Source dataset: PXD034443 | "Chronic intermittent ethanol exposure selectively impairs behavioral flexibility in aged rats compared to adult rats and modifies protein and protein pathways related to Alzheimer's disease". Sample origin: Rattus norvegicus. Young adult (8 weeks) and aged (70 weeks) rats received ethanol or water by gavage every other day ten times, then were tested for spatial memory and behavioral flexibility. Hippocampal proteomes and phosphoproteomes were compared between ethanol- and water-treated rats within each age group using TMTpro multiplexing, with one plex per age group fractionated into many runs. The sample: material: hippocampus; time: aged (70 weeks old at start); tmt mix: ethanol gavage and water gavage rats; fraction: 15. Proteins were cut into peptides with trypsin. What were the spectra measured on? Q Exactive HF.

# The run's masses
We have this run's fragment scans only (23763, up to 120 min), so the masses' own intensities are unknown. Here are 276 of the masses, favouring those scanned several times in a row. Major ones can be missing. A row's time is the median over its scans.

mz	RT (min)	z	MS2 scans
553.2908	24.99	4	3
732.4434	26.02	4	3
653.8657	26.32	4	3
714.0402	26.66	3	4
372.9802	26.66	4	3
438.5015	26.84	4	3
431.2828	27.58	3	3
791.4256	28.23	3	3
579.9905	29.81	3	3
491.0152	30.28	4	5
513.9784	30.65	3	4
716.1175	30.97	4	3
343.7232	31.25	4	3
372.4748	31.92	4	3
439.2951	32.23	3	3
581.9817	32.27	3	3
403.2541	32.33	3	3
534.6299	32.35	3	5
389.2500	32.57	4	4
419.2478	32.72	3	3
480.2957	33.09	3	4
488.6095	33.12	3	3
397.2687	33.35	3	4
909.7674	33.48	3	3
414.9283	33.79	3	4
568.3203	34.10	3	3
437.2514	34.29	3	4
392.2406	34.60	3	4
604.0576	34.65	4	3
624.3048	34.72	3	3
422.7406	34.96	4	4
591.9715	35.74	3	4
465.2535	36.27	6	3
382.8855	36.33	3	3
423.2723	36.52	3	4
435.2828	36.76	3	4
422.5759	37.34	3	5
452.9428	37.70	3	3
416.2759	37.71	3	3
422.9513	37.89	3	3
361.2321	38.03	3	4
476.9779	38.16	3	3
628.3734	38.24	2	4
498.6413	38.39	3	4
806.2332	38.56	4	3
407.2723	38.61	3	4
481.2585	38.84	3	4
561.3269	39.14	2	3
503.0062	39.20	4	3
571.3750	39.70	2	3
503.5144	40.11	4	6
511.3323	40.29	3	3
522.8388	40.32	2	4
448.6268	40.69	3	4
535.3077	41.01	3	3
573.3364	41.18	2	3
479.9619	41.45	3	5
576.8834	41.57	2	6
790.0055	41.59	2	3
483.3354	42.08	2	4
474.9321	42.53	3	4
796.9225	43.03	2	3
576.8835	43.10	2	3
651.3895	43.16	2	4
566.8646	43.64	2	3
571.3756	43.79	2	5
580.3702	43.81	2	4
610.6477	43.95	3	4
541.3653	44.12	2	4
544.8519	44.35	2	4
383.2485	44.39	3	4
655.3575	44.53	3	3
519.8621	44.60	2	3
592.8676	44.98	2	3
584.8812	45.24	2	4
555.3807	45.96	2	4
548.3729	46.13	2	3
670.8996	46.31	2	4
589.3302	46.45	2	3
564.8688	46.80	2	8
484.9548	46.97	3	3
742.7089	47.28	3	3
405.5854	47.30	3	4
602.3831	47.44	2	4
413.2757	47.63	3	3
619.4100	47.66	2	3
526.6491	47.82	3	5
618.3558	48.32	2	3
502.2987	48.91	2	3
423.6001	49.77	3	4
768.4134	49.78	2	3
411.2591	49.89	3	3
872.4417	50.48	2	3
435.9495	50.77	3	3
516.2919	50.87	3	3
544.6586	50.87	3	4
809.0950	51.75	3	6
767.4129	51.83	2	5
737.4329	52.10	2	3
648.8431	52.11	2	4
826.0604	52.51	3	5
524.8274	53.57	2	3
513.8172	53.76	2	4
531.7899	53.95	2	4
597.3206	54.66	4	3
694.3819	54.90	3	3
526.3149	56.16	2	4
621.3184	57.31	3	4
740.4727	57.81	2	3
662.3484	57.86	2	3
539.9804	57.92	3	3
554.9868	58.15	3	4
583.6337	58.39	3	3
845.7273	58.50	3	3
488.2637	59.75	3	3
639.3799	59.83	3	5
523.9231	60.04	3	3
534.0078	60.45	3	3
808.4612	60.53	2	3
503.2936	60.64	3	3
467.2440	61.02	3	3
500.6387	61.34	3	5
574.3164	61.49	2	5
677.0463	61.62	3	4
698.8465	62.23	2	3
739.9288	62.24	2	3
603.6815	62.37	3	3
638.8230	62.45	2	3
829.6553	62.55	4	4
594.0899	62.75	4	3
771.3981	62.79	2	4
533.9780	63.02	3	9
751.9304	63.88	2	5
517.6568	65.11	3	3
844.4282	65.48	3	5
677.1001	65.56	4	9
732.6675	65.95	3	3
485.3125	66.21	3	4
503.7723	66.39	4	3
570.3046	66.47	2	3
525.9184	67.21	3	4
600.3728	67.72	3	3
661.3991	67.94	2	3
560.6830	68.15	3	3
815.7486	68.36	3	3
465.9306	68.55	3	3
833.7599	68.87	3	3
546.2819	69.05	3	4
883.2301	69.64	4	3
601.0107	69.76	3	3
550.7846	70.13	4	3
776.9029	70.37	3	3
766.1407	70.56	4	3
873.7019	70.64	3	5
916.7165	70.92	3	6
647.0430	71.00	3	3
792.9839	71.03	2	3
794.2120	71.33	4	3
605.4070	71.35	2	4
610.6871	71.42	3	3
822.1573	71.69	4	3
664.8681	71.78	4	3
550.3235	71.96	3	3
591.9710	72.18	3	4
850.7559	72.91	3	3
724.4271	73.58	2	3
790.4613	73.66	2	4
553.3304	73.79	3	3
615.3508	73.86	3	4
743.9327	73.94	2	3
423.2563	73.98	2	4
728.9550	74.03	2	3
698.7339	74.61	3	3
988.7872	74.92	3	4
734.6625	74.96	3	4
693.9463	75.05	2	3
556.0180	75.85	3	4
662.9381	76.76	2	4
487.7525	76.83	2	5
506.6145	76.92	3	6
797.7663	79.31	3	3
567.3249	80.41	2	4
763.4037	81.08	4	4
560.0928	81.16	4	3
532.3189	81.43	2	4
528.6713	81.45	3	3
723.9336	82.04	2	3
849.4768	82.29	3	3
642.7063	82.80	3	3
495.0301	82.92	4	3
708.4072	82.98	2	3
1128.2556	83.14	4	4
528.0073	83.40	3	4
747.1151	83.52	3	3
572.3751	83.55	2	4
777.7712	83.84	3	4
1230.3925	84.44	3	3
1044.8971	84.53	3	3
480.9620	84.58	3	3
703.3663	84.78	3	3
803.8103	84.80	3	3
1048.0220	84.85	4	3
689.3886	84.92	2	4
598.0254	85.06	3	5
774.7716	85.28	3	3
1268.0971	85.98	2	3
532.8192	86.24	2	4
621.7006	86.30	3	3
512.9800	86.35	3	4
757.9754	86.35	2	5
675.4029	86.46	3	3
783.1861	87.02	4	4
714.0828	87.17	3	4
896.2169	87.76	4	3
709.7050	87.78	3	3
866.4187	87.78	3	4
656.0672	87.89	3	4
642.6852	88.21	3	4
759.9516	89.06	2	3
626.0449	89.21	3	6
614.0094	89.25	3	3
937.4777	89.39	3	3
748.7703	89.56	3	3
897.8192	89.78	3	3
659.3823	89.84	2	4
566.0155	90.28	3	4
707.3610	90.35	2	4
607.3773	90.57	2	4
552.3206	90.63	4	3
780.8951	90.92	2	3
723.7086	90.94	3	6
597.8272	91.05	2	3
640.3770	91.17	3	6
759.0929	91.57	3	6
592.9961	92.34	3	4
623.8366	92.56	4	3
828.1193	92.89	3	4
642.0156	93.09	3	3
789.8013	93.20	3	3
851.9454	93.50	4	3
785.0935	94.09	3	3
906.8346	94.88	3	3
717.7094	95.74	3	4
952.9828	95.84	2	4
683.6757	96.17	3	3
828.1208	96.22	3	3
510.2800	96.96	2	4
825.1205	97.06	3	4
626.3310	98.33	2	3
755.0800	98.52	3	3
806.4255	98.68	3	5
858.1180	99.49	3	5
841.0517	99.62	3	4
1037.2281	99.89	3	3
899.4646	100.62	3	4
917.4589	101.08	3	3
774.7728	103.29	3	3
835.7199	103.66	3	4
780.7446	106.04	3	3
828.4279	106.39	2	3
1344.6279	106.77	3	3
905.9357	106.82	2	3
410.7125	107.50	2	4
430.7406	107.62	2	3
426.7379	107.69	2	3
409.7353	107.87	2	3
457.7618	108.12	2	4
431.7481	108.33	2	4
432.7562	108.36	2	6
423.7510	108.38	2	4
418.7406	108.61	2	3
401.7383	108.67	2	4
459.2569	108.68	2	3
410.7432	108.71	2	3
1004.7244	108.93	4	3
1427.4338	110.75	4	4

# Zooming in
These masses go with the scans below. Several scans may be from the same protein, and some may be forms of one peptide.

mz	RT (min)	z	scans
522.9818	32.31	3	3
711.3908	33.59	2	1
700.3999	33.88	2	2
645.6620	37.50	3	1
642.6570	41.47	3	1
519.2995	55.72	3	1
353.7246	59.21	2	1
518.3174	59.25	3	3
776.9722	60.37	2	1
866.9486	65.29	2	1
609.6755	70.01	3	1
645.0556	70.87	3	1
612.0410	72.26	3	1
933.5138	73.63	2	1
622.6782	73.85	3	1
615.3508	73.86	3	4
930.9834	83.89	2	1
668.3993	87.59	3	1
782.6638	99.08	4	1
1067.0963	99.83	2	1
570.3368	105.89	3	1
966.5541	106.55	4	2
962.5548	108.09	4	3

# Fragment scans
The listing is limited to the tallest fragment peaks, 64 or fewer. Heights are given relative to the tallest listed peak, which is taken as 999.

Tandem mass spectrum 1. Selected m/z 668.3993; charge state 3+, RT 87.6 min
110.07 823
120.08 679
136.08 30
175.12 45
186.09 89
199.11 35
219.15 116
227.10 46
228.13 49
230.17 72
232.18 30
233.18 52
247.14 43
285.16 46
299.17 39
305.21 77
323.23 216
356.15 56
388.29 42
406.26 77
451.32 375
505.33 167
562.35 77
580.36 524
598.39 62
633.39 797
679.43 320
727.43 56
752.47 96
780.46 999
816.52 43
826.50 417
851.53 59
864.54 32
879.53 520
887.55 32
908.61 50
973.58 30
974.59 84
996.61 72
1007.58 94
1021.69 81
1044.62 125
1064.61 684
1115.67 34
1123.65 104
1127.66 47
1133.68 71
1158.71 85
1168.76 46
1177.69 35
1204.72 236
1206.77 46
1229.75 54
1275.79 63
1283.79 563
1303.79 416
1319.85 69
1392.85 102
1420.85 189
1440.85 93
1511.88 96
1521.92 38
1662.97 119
Top candidate: [TMTpro]-TVQFVQGIFVEK[TMTpro] (confident)
Fragment ions:
120.08 Imm-F
186.09 int. QG
219.15 int. FV-CO
228.13 int. VQ
247.14 int. FV
285.16 int. VQG
299.17 int. QGI
305.21 intact tag
406.26 b1
451.32 y1
505.33 b2
562.35 y2-H2O
580.36 y2
633.39 b3
679.43 y3
752.47 a4
780.46 b4
826.50 y4
851.53 a5
879.53 b5
996.61 y6
1007.58 b6
1064.61 b7
1177.69 b8

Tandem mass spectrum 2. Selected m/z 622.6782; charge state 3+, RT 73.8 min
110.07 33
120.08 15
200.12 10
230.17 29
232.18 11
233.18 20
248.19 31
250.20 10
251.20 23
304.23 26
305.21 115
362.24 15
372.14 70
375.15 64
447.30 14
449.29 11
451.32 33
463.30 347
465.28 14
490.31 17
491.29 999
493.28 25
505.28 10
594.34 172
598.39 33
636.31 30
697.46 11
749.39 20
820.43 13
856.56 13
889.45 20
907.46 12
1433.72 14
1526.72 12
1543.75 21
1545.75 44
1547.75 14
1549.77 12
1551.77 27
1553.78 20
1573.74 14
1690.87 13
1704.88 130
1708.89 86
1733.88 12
Top candidate: not identified

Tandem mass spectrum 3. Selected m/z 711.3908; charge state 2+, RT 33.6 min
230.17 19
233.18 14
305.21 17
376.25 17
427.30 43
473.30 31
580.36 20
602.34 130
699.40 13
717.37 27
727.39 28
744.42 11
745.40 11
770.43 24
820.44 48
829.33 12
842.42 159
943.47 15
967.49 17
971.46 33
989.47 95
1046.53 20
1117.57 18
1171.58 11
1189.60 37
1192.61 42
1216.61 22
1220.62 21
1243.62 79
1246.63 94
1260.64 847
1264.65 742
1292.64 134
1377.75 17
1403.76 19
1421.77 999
Top candidate: [TMTpro]-ATVEDEK[TMTpro] with a sodium ion in place of a proton (+21.982 Da) (unlocalised) (possible)
Fragment ions:
305.21 intact tag
376.25 b1
602.34 y2
717.37 y3
820.44 b5
943.47 a6
971.46 b6
1046.53 y6
1421.77 precursor

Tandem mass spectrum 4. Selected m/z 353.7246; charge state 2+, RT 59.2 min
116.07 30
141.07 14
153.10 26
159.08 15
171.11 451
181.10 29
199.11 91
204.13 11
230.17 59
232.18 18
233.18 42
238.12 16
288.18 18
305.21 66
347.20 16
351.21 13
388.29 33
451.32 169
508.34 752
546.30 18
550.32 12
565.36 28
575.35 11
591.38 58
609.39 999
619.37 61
Top candidate: unassigned

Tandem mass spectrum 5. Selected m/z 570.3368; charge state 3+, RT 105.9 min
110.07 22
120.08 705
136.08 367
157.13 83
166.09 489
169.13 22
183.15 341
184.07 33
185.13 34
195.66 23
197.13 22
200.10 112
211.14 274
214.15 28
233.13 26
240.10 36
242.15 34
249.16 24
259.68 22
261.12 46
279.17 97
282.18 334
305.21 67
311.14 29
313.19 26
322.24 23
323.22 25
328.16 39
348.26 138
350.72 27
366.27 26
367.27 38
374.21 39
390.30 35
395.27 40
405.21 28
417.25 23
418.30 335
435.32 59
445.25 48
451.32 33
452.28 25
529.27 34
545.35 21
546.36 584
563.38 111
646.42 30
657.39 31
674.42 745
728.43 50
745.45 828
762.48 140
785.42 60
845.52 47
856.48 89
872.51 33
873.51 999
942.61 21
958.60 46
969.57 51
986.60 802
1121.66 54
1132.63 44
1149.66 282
Top candidate: [TMTpro]-LQQAQLYPIAIF (confident)
Fragment ions:
120.08 Imm-F
136.08 Imm-Y
157.13 int. IA-CO
166.09 y1
183.15 int. PI-CO
185.13 int. IA
200.10 int. QA
211.14 int. PI
214.15 int. QL-CO
233.13 int. YP-CO
242.15 int. QL
261.12 int. YP
279.17 y2
282.18 int. PIA
305.21 intact tag
313.19 int. AQL
328.16 int. QQA
374.21 int. LYP
390.30 a1
395.27 int. PIAI
405.21 int. QLY
418.30 b1
445.25 int. YPIA
546.36 b2
646.42 a3
657.39 b3-NH3
674.42 b3
728.43 b4-NH3
745.45 b4
845.52 a5
856.48 b5-NH3
873.51 b5
958.60 a6
969.57 b6-NH3
986.60 b6
1121.66 a7
1132.63 b7-NH3
1149.66 b7

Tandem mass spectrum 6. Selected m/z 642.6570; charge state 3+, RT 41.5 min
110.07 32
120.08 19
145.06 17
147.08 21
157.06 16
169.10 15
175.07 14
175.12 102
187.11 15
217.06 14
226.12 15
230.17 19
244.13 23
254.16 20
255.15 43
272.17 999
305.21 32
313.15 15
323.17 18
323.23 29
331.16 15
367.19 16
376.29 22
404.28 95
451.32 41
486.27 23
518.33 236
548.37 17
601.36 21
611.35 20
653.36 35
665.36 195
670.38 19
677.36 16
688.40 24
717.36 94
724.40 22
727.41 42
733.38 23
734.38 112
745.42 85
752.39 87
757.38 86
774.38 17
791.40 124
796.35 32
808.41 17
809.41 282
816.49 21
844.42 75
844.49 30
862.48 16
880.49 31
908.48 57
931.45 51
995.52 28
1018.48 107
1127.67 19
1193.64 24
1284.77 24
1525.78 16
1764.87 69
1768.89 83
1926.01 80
Top candidate: [TMTpro]-VNM[Oxidation]SGVSSSN[Deamidated]GVVDPR (probable)
Fragment ions:
145.06 int. SG
147.08 int. SS-CO
157.06 int. SS-H2O
169.10 int. VS-H2O
175.07 int. SS
175.12 y1
187.11 int. VS
226.12 int. SGV-H2O
244.13 int. SGV
254.16 y2-H2O
255.15 y2-NH3
272.17 y2
305.21 intact tag
331.16 int. SGVS
376.29 a1
404.28 b1
486.27 y4
518.33 b2
601.36 b3-CH4SO
665.36 b3
688.40 b4-CH4SO
724.40 a4
734.38 b4-H2O
745.42 b5-CH4SO
752.39 b4
757.38 y7
791.40 b5-H2O
809.41 b5
844.42 y8
844.49 b6-CH4SO
880.49 a6
908.48 b6
931.45 y9
995.52 b7
1018.48 y10

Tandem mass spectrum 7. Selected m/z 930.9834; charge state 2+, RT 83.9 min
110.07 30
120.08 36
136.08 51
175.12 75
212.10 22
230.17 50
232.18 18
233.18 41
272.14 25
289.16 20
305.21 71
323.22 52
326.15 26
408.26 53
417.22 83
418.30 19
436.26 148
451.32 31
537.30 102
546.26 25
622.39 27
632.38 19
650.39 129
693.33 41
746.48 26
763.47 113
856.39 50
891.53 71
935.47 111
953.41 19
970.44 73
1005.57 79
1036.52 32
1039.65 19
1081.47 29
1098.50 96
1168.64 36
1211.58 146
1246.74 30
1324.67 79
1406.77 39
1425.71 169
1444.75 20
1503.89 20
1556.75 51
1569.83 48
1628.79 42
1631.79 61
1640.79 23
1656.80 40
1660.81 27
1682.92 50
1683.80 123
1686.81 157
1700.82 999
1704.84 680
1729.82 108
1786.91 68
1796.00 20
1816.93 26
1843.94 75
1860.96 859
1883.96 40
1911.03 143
Top candidate: [TMTpro]-MTILQNYFEQNR (confident)
Fragment ions:
120.08 Imm-F
136.08 Imm-Y
175.12 y1
272.14 y2-NH3
289.16 y2
305.21 intact tag
408.26 a1
417.22 y3
436.26 b1
537.30 b2
546.26 y4
622.39 a3
632.38 b3-H2O
650.39 b3
693.33 y5
763.47 b4
856.39 y6
891.53 b5
953.41 y7-NH3
970.44 y7
1005.57 b6
1081.47 y8-NH3
1098.50 y8
1168.64 b7
1211.58 y9
1324.67 y10
1425.71 y11
1444.75 b9
1860.96 precursor

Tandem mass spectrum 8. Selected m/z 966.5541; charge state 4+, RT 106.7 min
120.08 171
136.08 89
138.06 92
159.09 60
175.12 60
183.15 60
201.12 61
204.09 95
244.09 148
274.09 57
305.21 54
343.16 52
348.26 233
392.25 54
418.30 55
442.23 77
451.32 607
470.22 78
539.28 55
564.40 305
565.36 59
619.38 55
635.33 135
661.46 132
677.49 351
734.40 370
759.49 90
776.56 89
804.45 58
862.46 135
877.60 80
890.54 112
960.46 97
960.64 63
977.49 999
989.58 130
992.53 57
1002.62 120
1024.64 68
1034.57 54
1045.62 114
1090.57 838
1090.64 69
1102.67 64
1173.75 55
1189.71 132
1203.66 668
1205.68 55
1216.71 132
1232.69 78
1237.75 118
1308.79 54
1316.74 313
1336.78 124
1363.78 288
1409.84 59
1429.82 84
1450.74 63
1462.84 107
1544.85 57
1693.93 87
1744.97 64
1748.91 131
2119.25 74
Top candidate: [TMTpro]-SENVQDLLLLDVTPLSLGIETAGGVM[Oxidation]TVLIK[TMTpro] (confident)
Fragment ions:
201.12 int. VT
244.09 int. EN
305.21 intact tag
343.16 int. ENV
392.25 b1
451.32 y1
564.40 y2
619.38 y9^2+
635.33 b3
677.49 y3
734.40 b4
776.56 y4
862.46 b5
877.60 y5
960.46 b6-NH3
960.64 y6-CH4SO
977.49 b6
1024.64 y6
1090.57 b7
1173.75 y9-CH4SO
1203.66 b8
1237.75 y9
1308.79 y10
1316.74 b9
1409.84 y11
1429.82 b10
1544.85 b11
1744.97 b13
2119.25 y18

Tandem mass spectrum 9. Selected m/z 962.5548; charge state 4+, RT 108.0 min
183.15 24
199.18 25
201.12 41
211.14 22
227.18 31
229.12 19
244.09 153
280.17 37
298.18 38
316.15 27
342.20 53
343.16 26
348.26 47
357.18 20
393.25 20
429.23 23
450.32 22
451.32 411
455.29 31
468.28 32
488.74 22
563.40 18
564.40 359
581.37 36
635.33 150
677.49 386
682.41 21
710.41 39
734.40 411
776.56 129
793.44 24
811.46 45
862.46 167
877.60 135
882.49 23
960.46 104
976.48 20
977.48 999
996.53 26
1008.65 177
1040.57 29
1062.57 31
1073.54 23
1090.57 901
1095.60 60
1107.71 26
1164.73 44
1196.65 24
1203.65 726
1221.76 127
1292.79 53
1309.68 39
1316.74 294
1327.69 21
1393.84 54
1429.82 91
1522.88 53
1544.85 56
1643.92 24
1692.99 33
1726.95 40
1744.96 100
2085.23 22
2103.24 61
Compared with scan 8, this peptide measures about 16.00 Da lighter. The peaks in common include that scan's b10, b11, b13, y1, y2, y3, y4 and y5. Moved by the same mass: that scan's y6 to 1008.65, y9 to 1221.76, y10 to 1292.79, y11 to 1393.84, y18 to 2103.24.
Top candidate: [TMTpro]-SENVQDLLLLDVTPLSLGIETAGGVMTVLIK[TMTpro] (confident)
Fragment ions:
183.15 int. PL-CO
199.18 int. LL-CO
201.12 int. VT
211.14 int. PL
227.18 int. LL
229.12 int. DL
244.09 int. EN
280.17 int. VTP-H2O
298.18 int. VTP
316.15 int. DVT
342.20 int. DLL
343.16 int. ENV
357.18 int. QDL
429.23 int. LDVT
451.32 y1
455.29 int. DLLL
468.28 int. PLSLG
564.40 y2
581.37 int. PLSLGI
635.33 b3
677.49 y3
734.40 b4
776.56 y4
862.46 b5
877.60 y5
960.46 b6-NH3
977.48 b6
1008.65 y6
1062.57 a7
1073.54 b7-NH3
1090.57 b7
1107.71 y7
1164.73 y8
1203.65 b8
1221.76 y9
1292.79 y10
1316.74 b9
1393.84 y11
1429.82 b10
1522.88 y12
1544.85 b11
1643.92 b12
1692.99 y14
1726.95 b13-H2O
1744.96 b13
2085.23 y18-H2O
2103.24 y18

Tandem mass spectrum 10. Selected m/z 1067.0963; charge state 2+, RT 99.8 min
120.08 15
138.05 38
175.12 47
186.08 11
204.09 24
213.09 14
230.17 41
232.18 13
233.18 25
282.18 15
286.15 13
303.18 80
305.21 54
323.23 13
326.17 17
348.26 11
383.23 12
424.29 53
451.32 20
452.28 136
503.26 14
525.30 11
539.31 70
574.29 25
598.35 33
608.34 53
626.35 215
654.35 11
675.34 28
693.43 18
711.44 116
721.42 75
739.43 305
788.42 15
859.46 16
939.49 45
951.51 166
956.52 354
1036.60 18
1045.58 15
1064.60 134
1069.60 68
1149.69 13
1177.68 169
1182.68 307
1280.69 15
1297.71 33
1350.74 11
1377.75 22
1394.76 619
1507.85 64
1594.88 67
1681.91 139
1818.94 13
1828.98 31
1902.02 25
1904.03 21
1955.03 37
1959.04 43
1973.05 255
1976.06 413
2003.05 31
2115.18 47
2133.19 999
Top candidate: [TMTpro]-FSSLPDLIPALTAAEQR (confident)
Fragment ions:
120.08 Imm-F
175.12 y1
213.09 int. PD
282.18 int. IPA
286.15 y2-NH3
303.18 y2
305.21 intact tag
326.17 int. LPD
383.23 int. PALT
424.29 a1
452.28 b1
503.26 y4
525.30 int. PALTAA
539.31 b2
574.29 y5
598.35 a3
608.34 b3-H2O
626.35 b3
675.34 y6
711.44 a4
721.42 b4-H2O
739.43 b4
788.42 y7
859.46 y8
939.49 y9-NH3
951.51 b6
956.52 y9
1036.60 a7
1064.60 b7
1069.60 y10
1149.69 a8
1177.68 b8
1182.68 y11
1280.69 y12-NH3
1297.71 y12
1377.75 y13-NH3
1394.76 y13
1507.85 y14
1594.88 y15
1681.91 y16
2133.19 precursor

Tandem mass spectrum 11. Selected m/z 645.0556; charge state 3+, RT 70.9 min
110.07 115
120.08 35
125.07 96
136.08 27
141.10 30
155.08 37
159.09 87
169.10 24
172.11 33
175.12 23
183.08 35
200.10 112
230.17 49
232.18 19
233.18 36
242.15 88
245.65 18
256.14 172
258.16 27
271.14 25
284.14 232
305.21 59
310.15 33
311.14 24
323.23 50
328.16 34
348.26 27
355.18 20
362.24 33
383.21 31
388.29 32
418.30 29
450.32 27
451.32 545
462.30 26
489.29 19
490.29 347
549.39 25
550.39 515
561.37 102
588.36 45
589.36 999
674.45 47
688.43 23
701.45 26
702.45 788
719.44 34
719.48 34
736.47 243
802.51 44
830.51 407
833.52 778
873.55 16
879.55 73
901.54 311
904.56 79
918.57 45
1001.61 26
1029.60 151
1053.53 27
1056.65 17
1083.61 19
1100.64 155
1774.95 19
Top candidate: [TMTpro]-GQVLQAQAPWVK[TMTpro] (confident)
Fragment ions:
141.10 int. AP-CO
159.09 Imm-W
169.10 int. AP
172.11 int. QA-CO
200.10 int. QA
242.15 int. LQ
256.14 int. PW-CO
271.14 int. AQA
284.14 int. PW
305.21 intact tag
328.16 int. QAQ
355.18 int. APW
362.24 b1
383.21 int. PWV
451.32 y1
462.30 a2
490.29 b2
550.39 y2
561.37 a3
589.36 b3
674.45 a4
702.45 b4
719.44 y3-NH3
736.47 y3
802.51 a5
830.51 b5
833.52 y4
873.55 a6
901.54 b6
904.56 y5
1001.61 a7
1029.60 b7
1083.61 b8-NH3
1100.64 b8

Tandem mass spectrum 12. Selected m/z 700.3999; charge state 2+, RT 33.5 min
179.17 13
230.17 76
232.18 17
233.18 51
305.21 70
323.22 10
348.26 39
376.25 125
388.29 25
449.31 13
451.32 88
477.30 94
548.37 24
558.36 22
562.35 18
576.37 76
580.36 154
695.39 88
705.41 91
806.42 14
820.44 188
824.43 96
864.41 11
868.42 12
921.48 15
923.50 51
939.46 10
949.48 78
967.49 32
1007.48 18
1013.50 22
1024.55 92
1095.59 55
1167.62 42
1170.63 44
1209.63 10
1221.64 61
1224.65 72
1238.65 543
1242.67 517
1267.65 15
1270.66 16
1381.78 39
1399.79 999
Top candidate: [TMTpro]-ATVEDEK[TMTpro] (confident)
Fragment ions:
305.21 intact tag
348.26 a1
376.25 b1
449.31 a2
451.32 y1
477.30 b2
548.37 a3
558.36 b3-H2O
562.35 y2-H2O
576.37 b3
580.36 y2
695.39 y3
705.41 b4
806.42 y4-H2O
820.44 b5
824.43 y4
921.48 a6
923.50 y5
949.48 b6
1024.55 y6
1399.79 precursor

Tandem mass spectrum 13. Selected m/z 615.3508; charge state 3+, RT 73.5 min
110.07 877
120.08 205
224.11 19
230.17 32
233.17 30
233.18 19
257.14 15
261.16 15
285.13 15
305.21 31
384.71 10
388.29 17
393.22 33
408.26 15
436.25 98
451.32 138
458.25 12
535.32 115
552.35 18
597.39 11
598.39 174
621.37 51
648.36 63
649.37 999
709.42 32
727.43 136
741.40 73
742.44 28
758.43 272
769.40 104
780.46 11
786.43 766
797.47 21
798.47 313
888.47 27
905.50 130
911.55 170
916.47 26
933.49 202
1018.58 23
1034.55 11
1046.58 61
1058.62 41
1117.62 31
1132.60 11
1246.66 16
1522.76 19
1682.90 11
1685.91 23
Top candidate: [TMTpro]-MVNHFIAEFK[TMTpro] (confident)
Fragment ions:
110.07 Imm-H
120.08 Imm-F
233.17 int. FI-CO
257.14 int. HF-CO
261.16 int. FI
285.13 int. HF
305.21 intact tag
384.71 b4-H2O^2+
408.26 a1
436.25 b1
451.32 y1
458.25 b5-H2O^2+
535.32 b2
598.39 y2
621.37 a3
649.37 b3
709.42 y3-H2O
727.43 y3
758.43 a4
769.40 b4-NH3
780.46 y4-H2O
786.43 b4
798.47 y4
905.50 a5
911.55 y5
916.47 b5-NH3
933.49 b5
1018.58 a6
1046.58 b6
1058.62 y6
1117.62 b7
1246.66 b8

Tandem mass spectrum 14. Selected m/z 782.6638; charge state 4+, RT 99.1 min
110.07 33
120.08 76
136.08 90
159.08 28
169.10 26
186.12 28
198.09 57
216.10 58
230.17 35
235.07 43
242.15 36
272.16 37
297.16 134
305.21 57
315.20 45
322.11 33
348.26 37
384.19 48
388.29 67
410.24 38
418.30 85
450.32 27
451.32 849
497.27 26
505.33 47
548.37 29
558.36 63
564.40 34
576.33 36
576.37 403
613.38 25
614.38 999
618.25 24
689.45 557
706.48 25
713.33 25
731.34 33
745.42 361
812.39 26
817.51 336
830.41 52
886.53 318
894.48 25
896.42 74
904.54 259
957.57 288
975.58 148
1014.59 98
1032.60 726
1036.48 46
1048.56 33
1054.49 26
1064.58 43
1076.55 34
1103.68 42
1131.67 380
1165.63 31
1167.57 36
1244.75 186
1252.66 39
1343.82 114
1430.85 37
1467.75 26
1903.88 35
Top candidate: [TMTpro]-ISALQSAGVIVSM[Oxidation]SPAQLGTC[Trioxidation]MYK[TMTpro] (likely); else [TMTpro]-ISALQSAGVIVSMSP[Oxidation]AQLGTC[Trioxidation]MYK[TMTpro] (unlikely)
Fragment ions, taking the likeliest candidate:
136.08 Imm-Y
159.08 int. SA
169.10 int. PA
198.09 int. QS-H2O
216.10 int. QS
235.07 int. SM[Oxidation]
242.15 int. LQ
297.16 int. PAQ
305.21 intact tag
322.11 int. SM[Oxidation]S
384.19 int. SPAQ
410.24 int. PAQL
418.30 b1
451.32 y1
505.33 b2
548.37 a3
558.36 b3-H2O
576.37 b3
614.38 y2
689.45 b4
745.42 y3
817.51 b5
886.53 b6-H2O
896.42 y4
904.54 b6
957.57 b7-H2O
975.58 b7
1014.59 b8-H2O
1032.60 b8
1036.48 y6-H2O
1054.49 y6
1103.68 a9
1131.67 b9
1167.57 y7
1244.75 b10
1343.82 b11
1430.85 b12

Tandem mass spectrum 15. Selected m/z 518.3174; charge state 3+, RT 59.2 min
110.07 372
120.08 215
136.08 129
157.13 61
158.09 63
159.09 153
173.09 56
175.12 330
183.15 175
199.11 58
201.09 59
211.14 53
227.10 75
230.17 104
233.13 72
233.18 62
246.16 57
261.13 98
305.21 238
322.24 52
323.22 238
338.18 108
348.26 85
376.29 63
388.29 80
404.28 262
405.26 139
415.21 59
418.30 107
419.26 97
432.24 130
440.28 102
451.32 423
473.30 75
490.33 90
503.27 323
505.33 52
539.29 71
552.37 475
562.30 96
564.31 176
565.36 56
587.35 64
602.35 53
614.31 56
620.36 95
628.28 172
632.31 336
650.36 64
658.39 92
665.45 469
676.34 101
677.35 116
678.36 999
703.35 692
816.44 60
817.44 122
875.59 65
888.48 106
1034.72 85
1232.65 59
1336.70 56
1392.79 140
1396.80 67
Top candidate: [TMTpro]-VC[Carbamidomethyl]NPIITK[TMTpro] (confident)
Fragment ions:
305.21 intact tag
376.29 a1
404.28 b1
451.32 y1
552.37 y2
564.31 b2
650.36 a3
665.45 y3
678.36 b3
875.59 y5

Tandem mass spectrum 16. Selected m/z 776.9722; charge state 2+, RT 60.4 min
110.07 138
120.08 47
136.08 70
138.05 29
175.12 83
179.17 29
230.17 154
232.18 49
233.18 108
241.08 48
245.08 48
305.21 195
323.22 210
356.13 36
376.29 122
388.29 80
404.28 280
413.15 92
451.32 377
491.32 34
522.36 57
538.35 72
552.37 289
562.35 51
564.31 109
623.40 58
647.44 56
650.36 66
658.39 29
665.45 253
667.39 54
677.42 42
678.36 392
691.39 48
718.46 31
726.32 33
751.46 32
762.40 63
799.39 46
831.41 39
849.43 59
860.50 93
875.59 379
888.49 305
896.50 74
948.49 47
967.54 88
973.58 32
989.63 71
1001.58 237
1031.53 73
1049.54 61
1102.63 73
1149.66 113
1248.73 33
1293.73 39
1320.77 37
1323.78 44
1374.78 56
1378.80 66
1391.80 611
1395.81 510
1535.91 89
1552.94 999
The same neutral mass as scan 15, in a different charge state. The peaks in common include that scan's b1, b2, b3, y1, y2, y3 and y5.
Top candidate: [TMTpro]-VC[Carbamidomethyl]NPIITK[TMTpro] (confident)
Fragment ions:
305.21 intact tag
376.29 a1
404.28 b1
451.32 y1
552.37 y2
564.31 b2
647.44 y3-H2O
650.36 a3
665.45 y3
678.36 b3
860.50 a5
875.59 y5
888.49 b5
973.58 a6
989.63 y6
1001.58 b6
1102.63 b7
1149.66 y7
1552.94 precursor

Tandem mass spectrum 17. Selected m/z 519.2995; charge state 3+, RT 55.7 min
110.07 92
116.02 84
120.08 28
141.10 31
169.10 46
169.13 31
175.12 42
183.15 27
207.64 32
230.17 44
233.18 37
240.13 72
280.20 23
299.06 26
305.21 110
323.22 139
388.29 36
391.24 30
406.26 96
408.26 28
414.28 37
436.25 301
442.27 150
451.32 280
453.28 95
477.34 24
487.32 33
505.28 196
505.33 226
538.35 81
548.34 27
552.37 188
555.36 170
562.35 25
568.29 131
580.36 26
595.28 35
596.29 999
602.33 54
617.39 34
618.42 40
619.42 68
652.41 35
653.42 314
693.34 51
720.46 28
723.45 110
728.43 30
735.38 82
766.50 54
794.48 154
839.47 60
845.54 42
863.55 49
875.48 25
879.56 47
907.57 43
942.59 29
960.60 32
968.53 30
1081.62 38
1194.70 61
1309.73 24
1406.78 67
Top candidate: [TMTpro]-MC[Carbamidomethyl]PPLTTK[TMTpro] (confident)
Fragment ions:
305.21 intact tag
408.26 a1
436.25 b1
451.32 y1
552.37 y2
568.29 a2
596.29 b2
653.42 y3
693.34 b3
766.50 y4
845.54 y5-H2O
863.55 y5
942.59 y6-H2O
960.60 y6

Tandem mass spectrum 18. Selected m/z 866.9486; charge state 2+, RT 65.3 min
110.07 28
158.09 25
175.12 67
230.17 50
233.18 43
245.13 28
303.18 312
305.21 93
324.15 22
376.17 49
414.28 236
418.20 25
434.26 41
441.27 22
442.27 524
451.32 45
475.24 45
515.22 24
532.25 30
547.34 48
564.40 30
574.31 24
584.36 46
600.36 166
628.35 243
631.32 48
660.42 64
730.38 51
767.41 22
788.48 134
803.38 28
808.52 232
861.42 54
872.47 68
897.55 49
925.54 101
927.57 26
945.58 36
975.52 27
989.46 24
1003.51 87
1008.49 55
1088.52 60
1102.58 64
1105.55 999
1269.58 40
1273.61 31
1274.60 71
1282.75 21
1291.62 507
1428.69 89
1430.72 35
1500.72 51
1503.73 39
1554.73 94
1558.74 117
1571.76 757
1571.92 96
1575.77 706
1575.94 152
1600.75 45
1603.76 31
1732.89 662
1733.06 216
Top candidate: [TMTpro]-HWPFMVVNDAGR (confident)
Fragment ions:
110.07 Imm-H
158.09 y1-NH3
175.12 y1
245.13 int. PF
303.18 y3
305.21 intact tag
376.17 int. PFM
414.28 a1
418.20 y4
442.27 b1
475.24 int. PFMV
515.22 y5-NH3
532.25 y5
574.31 int. PFMVV
600.36 a2
628.35 b2
631.32 y6
730.38 y7
861.42 y8
872.47 b4
975.52 a5
1003.51 b5
1008.49 y9
1088.52 y10-NH3
1102.58 b6
1105.55 y10
1273.61 y11-H2O
1274.60 y11-NH3
1291.62 y11
1430.72 b9
1732.89 precursor

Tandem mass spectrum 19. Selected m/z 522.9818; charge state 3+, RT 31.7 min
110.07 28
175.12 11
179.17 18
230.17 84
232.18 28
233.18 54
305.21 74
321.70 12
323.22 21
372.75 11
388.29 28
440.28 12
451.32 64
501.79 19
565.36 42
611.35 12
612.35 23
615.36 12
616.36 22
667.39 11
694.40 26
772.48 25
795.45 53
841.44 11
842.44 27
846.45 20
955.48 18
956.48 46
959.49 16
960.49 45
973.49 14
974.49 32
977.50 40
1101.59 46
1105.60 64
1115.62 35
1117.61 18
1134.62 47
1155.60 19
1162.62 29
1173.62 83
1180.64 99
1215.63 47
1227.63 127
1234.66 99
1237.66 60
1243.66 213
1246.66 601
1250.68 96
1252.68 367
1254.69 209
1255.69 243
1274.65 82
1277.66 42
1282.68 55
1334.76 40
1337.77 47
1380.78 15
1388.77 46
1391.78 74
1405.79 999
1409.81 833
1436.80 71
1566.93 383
Top candidate: [TMTpro]-RQQRENK[TMTpro] (possible)
Fragment ions:
305.21 intact tag
451.32 y1
501.79 b5^2+
565.36 y2
694.40 y3
1566.93 precursor

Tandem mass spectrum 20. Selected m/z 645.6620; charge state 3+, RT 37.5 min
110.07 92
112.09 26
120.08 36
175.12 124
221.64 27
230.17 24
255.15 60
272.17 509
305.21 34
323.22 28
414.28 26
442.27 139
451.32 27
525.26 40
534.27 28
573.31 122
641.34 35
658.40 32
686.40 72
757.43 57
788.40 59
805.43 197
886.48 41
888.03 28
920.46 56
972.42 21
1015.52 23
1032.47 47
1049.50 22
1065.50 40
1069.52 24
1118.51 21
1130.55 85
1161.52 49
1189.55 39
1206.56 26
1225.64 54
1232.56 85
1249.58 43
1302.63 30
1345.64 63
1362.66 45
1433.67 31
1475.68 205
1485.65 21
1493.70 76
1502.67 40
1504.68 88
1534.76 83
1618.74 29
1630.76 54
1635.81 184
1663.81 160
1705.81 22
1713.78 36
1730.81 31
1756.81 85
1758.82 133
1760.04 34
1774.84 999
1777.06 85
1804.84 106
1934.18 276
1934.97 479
Top candidate: [TMTpro]-HMLAEEDFTREPR (confident)
Fragment ions:
110.07 Imm-H
112.09 Imm-R-NH3
120.08 Imm-F
175.12 y1
221.64 b1^2+
255.15 y2-NH3
272.17 y2
305.21 intact tag
414.28 a1
442.27 b1
525.26 y8^2+
534.27 int. FTRE
573.31 b2
641.34 y5-NH3
658.40 a3
686.40 b3
757.43 b4
788.40 y6-NH3
805.43 y6
886.48 b5
920.46 y7
1015.52 b6
1032.47 y8-NH3
1049.50 y8
1130.55 b7
1161.52 y9-NH3
1232.56 y10-NH3
1249.58 y10
1345.64 y11-NH3
1362.66 y11
1493.70 y12
1534.76 b10
1635.81 a11
1663.81 b11
1934.97 precursor

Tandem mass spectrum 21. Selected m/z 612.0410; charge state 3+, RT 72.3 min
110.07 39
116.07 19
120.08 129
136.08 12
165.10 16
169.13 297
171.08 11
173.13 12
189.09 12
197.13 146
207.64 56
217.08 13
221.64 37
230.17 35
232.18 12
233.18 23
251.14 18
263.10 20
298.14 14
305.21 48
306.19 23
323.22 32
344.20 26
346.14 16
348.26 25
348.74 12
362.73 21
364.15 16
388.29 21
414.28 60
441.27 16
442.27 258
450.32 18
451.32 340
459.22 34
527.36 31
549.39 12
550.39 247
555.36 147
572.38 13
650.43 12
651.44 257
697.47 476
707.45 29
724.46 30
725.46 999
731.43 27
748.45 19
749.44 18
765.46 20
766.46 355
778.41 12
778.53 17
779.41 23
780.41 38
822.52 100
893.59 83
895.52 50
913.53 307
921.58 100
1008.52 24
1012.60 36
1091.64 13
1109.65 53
Top candidate: [TMTpro]-HLGLPVFN[Deamidated]TVK[TMTpro] (confident)
Fragment ions:
110.07 Imm-H
120.08 Imm-F
169.13 int. PV-CO
189.09 int. N[Deamidated]T-CO
197.13 int. PV
217.08 int. N[Deamidated]T
221.64 b1^2+
263.10 int. FN[Deamidated]
305.21 intact tag
344.20 int. PVF
346.14 int. FN[Deamidated]T-H2O
364.15 int. FN[Deamidated]T
414.28 a1
442.27 b1
451.32 y1
459.22 int. PVFN[Deamidated]
527.36 a2
550.39 y2
555.36 b2
651.44 y3
697.47 a4
707.45 b4-H2O
725.46 b4
748.45 y4-H2O
749.44 y4-NH3
766.46 y4
822.52 b5
893.59 a6
895.52 y5-H2O
913.53 y5
921.58 b6
1012.60 y6
1091.64 y7-H2O
1109.65 y7

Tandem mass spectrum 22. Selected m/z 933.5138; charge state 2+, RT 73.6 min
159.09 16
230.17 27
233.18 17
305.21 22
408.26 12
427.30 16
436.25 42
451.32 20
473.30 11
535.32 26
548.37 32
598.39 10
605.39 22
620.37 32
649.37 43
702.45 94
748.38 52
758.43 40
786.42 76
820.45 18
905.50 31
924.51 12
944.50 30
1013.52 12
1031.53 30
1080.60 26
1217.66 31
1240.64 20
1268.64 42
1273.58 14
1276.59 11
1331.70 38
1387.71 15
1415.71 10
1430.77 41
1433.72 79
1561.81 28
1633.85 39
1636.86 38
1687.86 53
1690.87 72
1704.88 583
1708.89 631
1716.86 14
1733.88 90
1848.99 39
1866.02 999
Top candidate: [TMTpro]-MVNHFIAEFK[TMTpro] plus a sodium ion in place of a proton (+21.982 Da), site not determined (possible)
Fragment ions:
305.21 intact tag
408.26 a1
436.25 b1
451.32 y1
535.32 b2
598.39 y2
649.37 b3
758.43 a4
786.42 b4
820.45 y4
924.51 precursor-H2O^2+
1080.60 y6
1217.66 y7
1240.64 a8
1268.64 b8
1331.70 y8
1387.71 a9
1415.71 b9
1430.77 y9
1866.02 precursor

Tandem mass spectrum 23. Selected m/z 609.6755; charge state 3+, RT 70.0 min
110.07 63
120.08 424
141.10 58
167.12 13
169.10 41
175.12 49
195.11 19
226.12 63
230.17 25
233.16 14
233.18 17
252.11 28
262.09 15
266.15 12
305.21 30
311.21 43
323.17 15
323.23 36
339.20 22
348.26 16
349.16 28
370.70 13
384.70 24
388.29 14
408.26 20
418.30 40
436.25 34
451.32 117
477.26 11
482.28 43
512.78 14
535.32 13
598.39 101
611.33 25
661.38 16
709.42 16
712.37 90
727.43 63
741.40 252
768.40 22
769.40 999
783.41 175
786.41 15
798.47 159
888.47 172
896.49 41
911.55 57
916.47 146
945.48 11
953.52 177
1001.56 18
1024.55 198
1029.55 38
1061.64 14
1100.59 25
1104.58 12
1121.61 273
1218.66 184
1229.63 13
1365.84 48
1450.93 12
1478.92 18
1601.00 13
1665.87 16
Compared with scan 13, the neutral mass is about 17.03 Da lighter. The peaks in common include that scan's b1, b2, y1, y2, y3, y4 and y5. Shifted by that mass: scan 13's b4 to 769.40, b5 to 916.47, b6 to 1029.55, b7 to 1100.59, b8 to 1229.63.
Top candidate: [TMTpro]-MVN[Ammonia-loss]HFIAEFK[TMTpro] (likely)
Fragment ions:
110.07 Imm-H
120.08 Imm-F
305.21 intact tag
408.26 a1
436.25 b1
451.32 y1
535.32 b2
598.39 y2
709.42 y3-H2O
727.43 y3
741.40 a4
769.40 b4
798.47 y4
888.47 a5
911.55 y5
916.47 b5
1001.56 a6
1029.55 b6
1100.59 b7
1229.63 b8

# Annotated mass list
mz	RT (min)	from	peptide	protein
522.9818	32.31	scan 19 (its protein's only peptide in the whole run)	[TMTpro]-RQQRENK[TMTpro] (only a guess)	Dot1l, if the peptide is right (rests on one peptide)
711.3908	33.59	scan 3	[TMTpro]-ATVEDEK[TMTpro], carrying a sodium ion in place of a proton (+21.982 Da) at an undetermined site (only a guess)	Hspa8, if the peptide is right
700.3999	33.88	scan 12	[TMTpro]-ATVEDEK[TMTpro]	Hspa8
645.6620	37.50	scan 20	[TMTpro]-HMLAEEDFTREPR	Dlg3
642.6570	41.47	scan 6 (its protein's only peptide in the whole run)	[TMTpro]-VNM[Oxidation]SGVSSSN[Deamidated]GVVDPR	Ube2v1l1 (rests on one peptide)
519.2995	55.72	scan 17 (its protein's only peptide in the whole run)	[TMTpro]-MC[Carbamidomethyl]PPLTTK[TMTpro]	Wdr11 (rests on one peptide)
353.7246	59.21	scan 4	unknown	-
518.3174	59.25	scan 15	[TMTpro]-VC[Carbamidomethyl]NPIITK[TMTpro]	Hspa8
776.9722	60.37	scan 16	[TMTpro]-VC[Carbamidomethyl]NPIITK[TMTpro]	Hspa8
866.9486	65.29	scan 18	[TMTpro]-HWPFMVVNDAGR	Hspa8
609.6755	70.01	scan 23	[TMTpro]-MVN[Ammonia-loss]HFIAEFK[TMTpro] (uncertain)	Hspa8, if the peptide is right
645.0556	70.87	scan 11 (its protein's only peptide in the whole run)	[TMTpro]-GQVLQAQAPWVK[TMTpro]	Ddo (rests on one peptide)
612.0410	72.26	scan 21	[TMTpro]-HLGLPVFN[Deamidated]TVK[TMTpro]	Suclg1
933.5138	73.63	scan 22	[TMTpro]-MVNHFIAEFK[TMTpro] and a sodium ion in place of a proton (+21.982 Da), position not fixed by the fragments (only a guess)	Hspa8, if the peptide is right
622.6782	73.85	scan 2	unknown	-
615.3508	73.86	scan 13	[TMTpro]-MVNHFIAEFK[TMTpro]	Hspa8
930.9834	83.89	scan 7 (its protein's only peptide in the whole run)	[TMTpro]-MTILQNYFEQNR	Atp6v1g1 (rests on one peptide)
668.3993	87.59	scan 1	[TMTpro]-TVQFVQGIFVEK[TMTpro]	Rap1a (or a close relative)
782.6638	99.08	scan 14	[TMTpro]-ISALQSAGVIVSM[Oxidation]SPAQLGTC[Trioxidation]MYK[TMTpro] (site uncertain)	Suclg1
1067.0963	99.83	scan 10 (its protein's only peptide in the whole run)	[TMTpro]-FSSLPDLIPALTAAEQR	Ppp4r4 (rests on one peptide)
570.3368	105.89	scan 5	[TMTpro]-LQQAQLYPIAIF	Dlg3
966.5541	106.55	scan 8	[TMTpro]-SENVQDLLLLDVTPLSLGIETAGGVM[Oxidation]TVLIK[TMTpro]	Hspa8
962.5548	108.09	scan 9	[TMTpro]-SENVQDLLLLDVTPLSLGIETAGGVMTVLIK[TMTpro]	Hspa8

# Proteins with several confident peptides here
- Scans 5 and 20: 2 peptides of Disks large homolog 3 (Dlg3, Q62936). These scans cover residues 391-403 and 763-774 of its 849 residues.
- Scans 8, 9, 12, 13, 15, 16 and 18: 5 peptides of Heat shock cognate 71 kDa protein (Hspa8, P63018). These scans cover residues 89-100, 237-246, 385-415, 551-557 and 602-609 of its 646 residues. Scans 3, 22 and 23 may belong here too.
- Scans 14 and 21: 2 peptides of Succinate--CoA ligase [ADP/GDP-forming] subunit alpha, mitochondrial (Suclg1, P13086). These scans cover residues 95-105 and 315-338 of its 346 residues.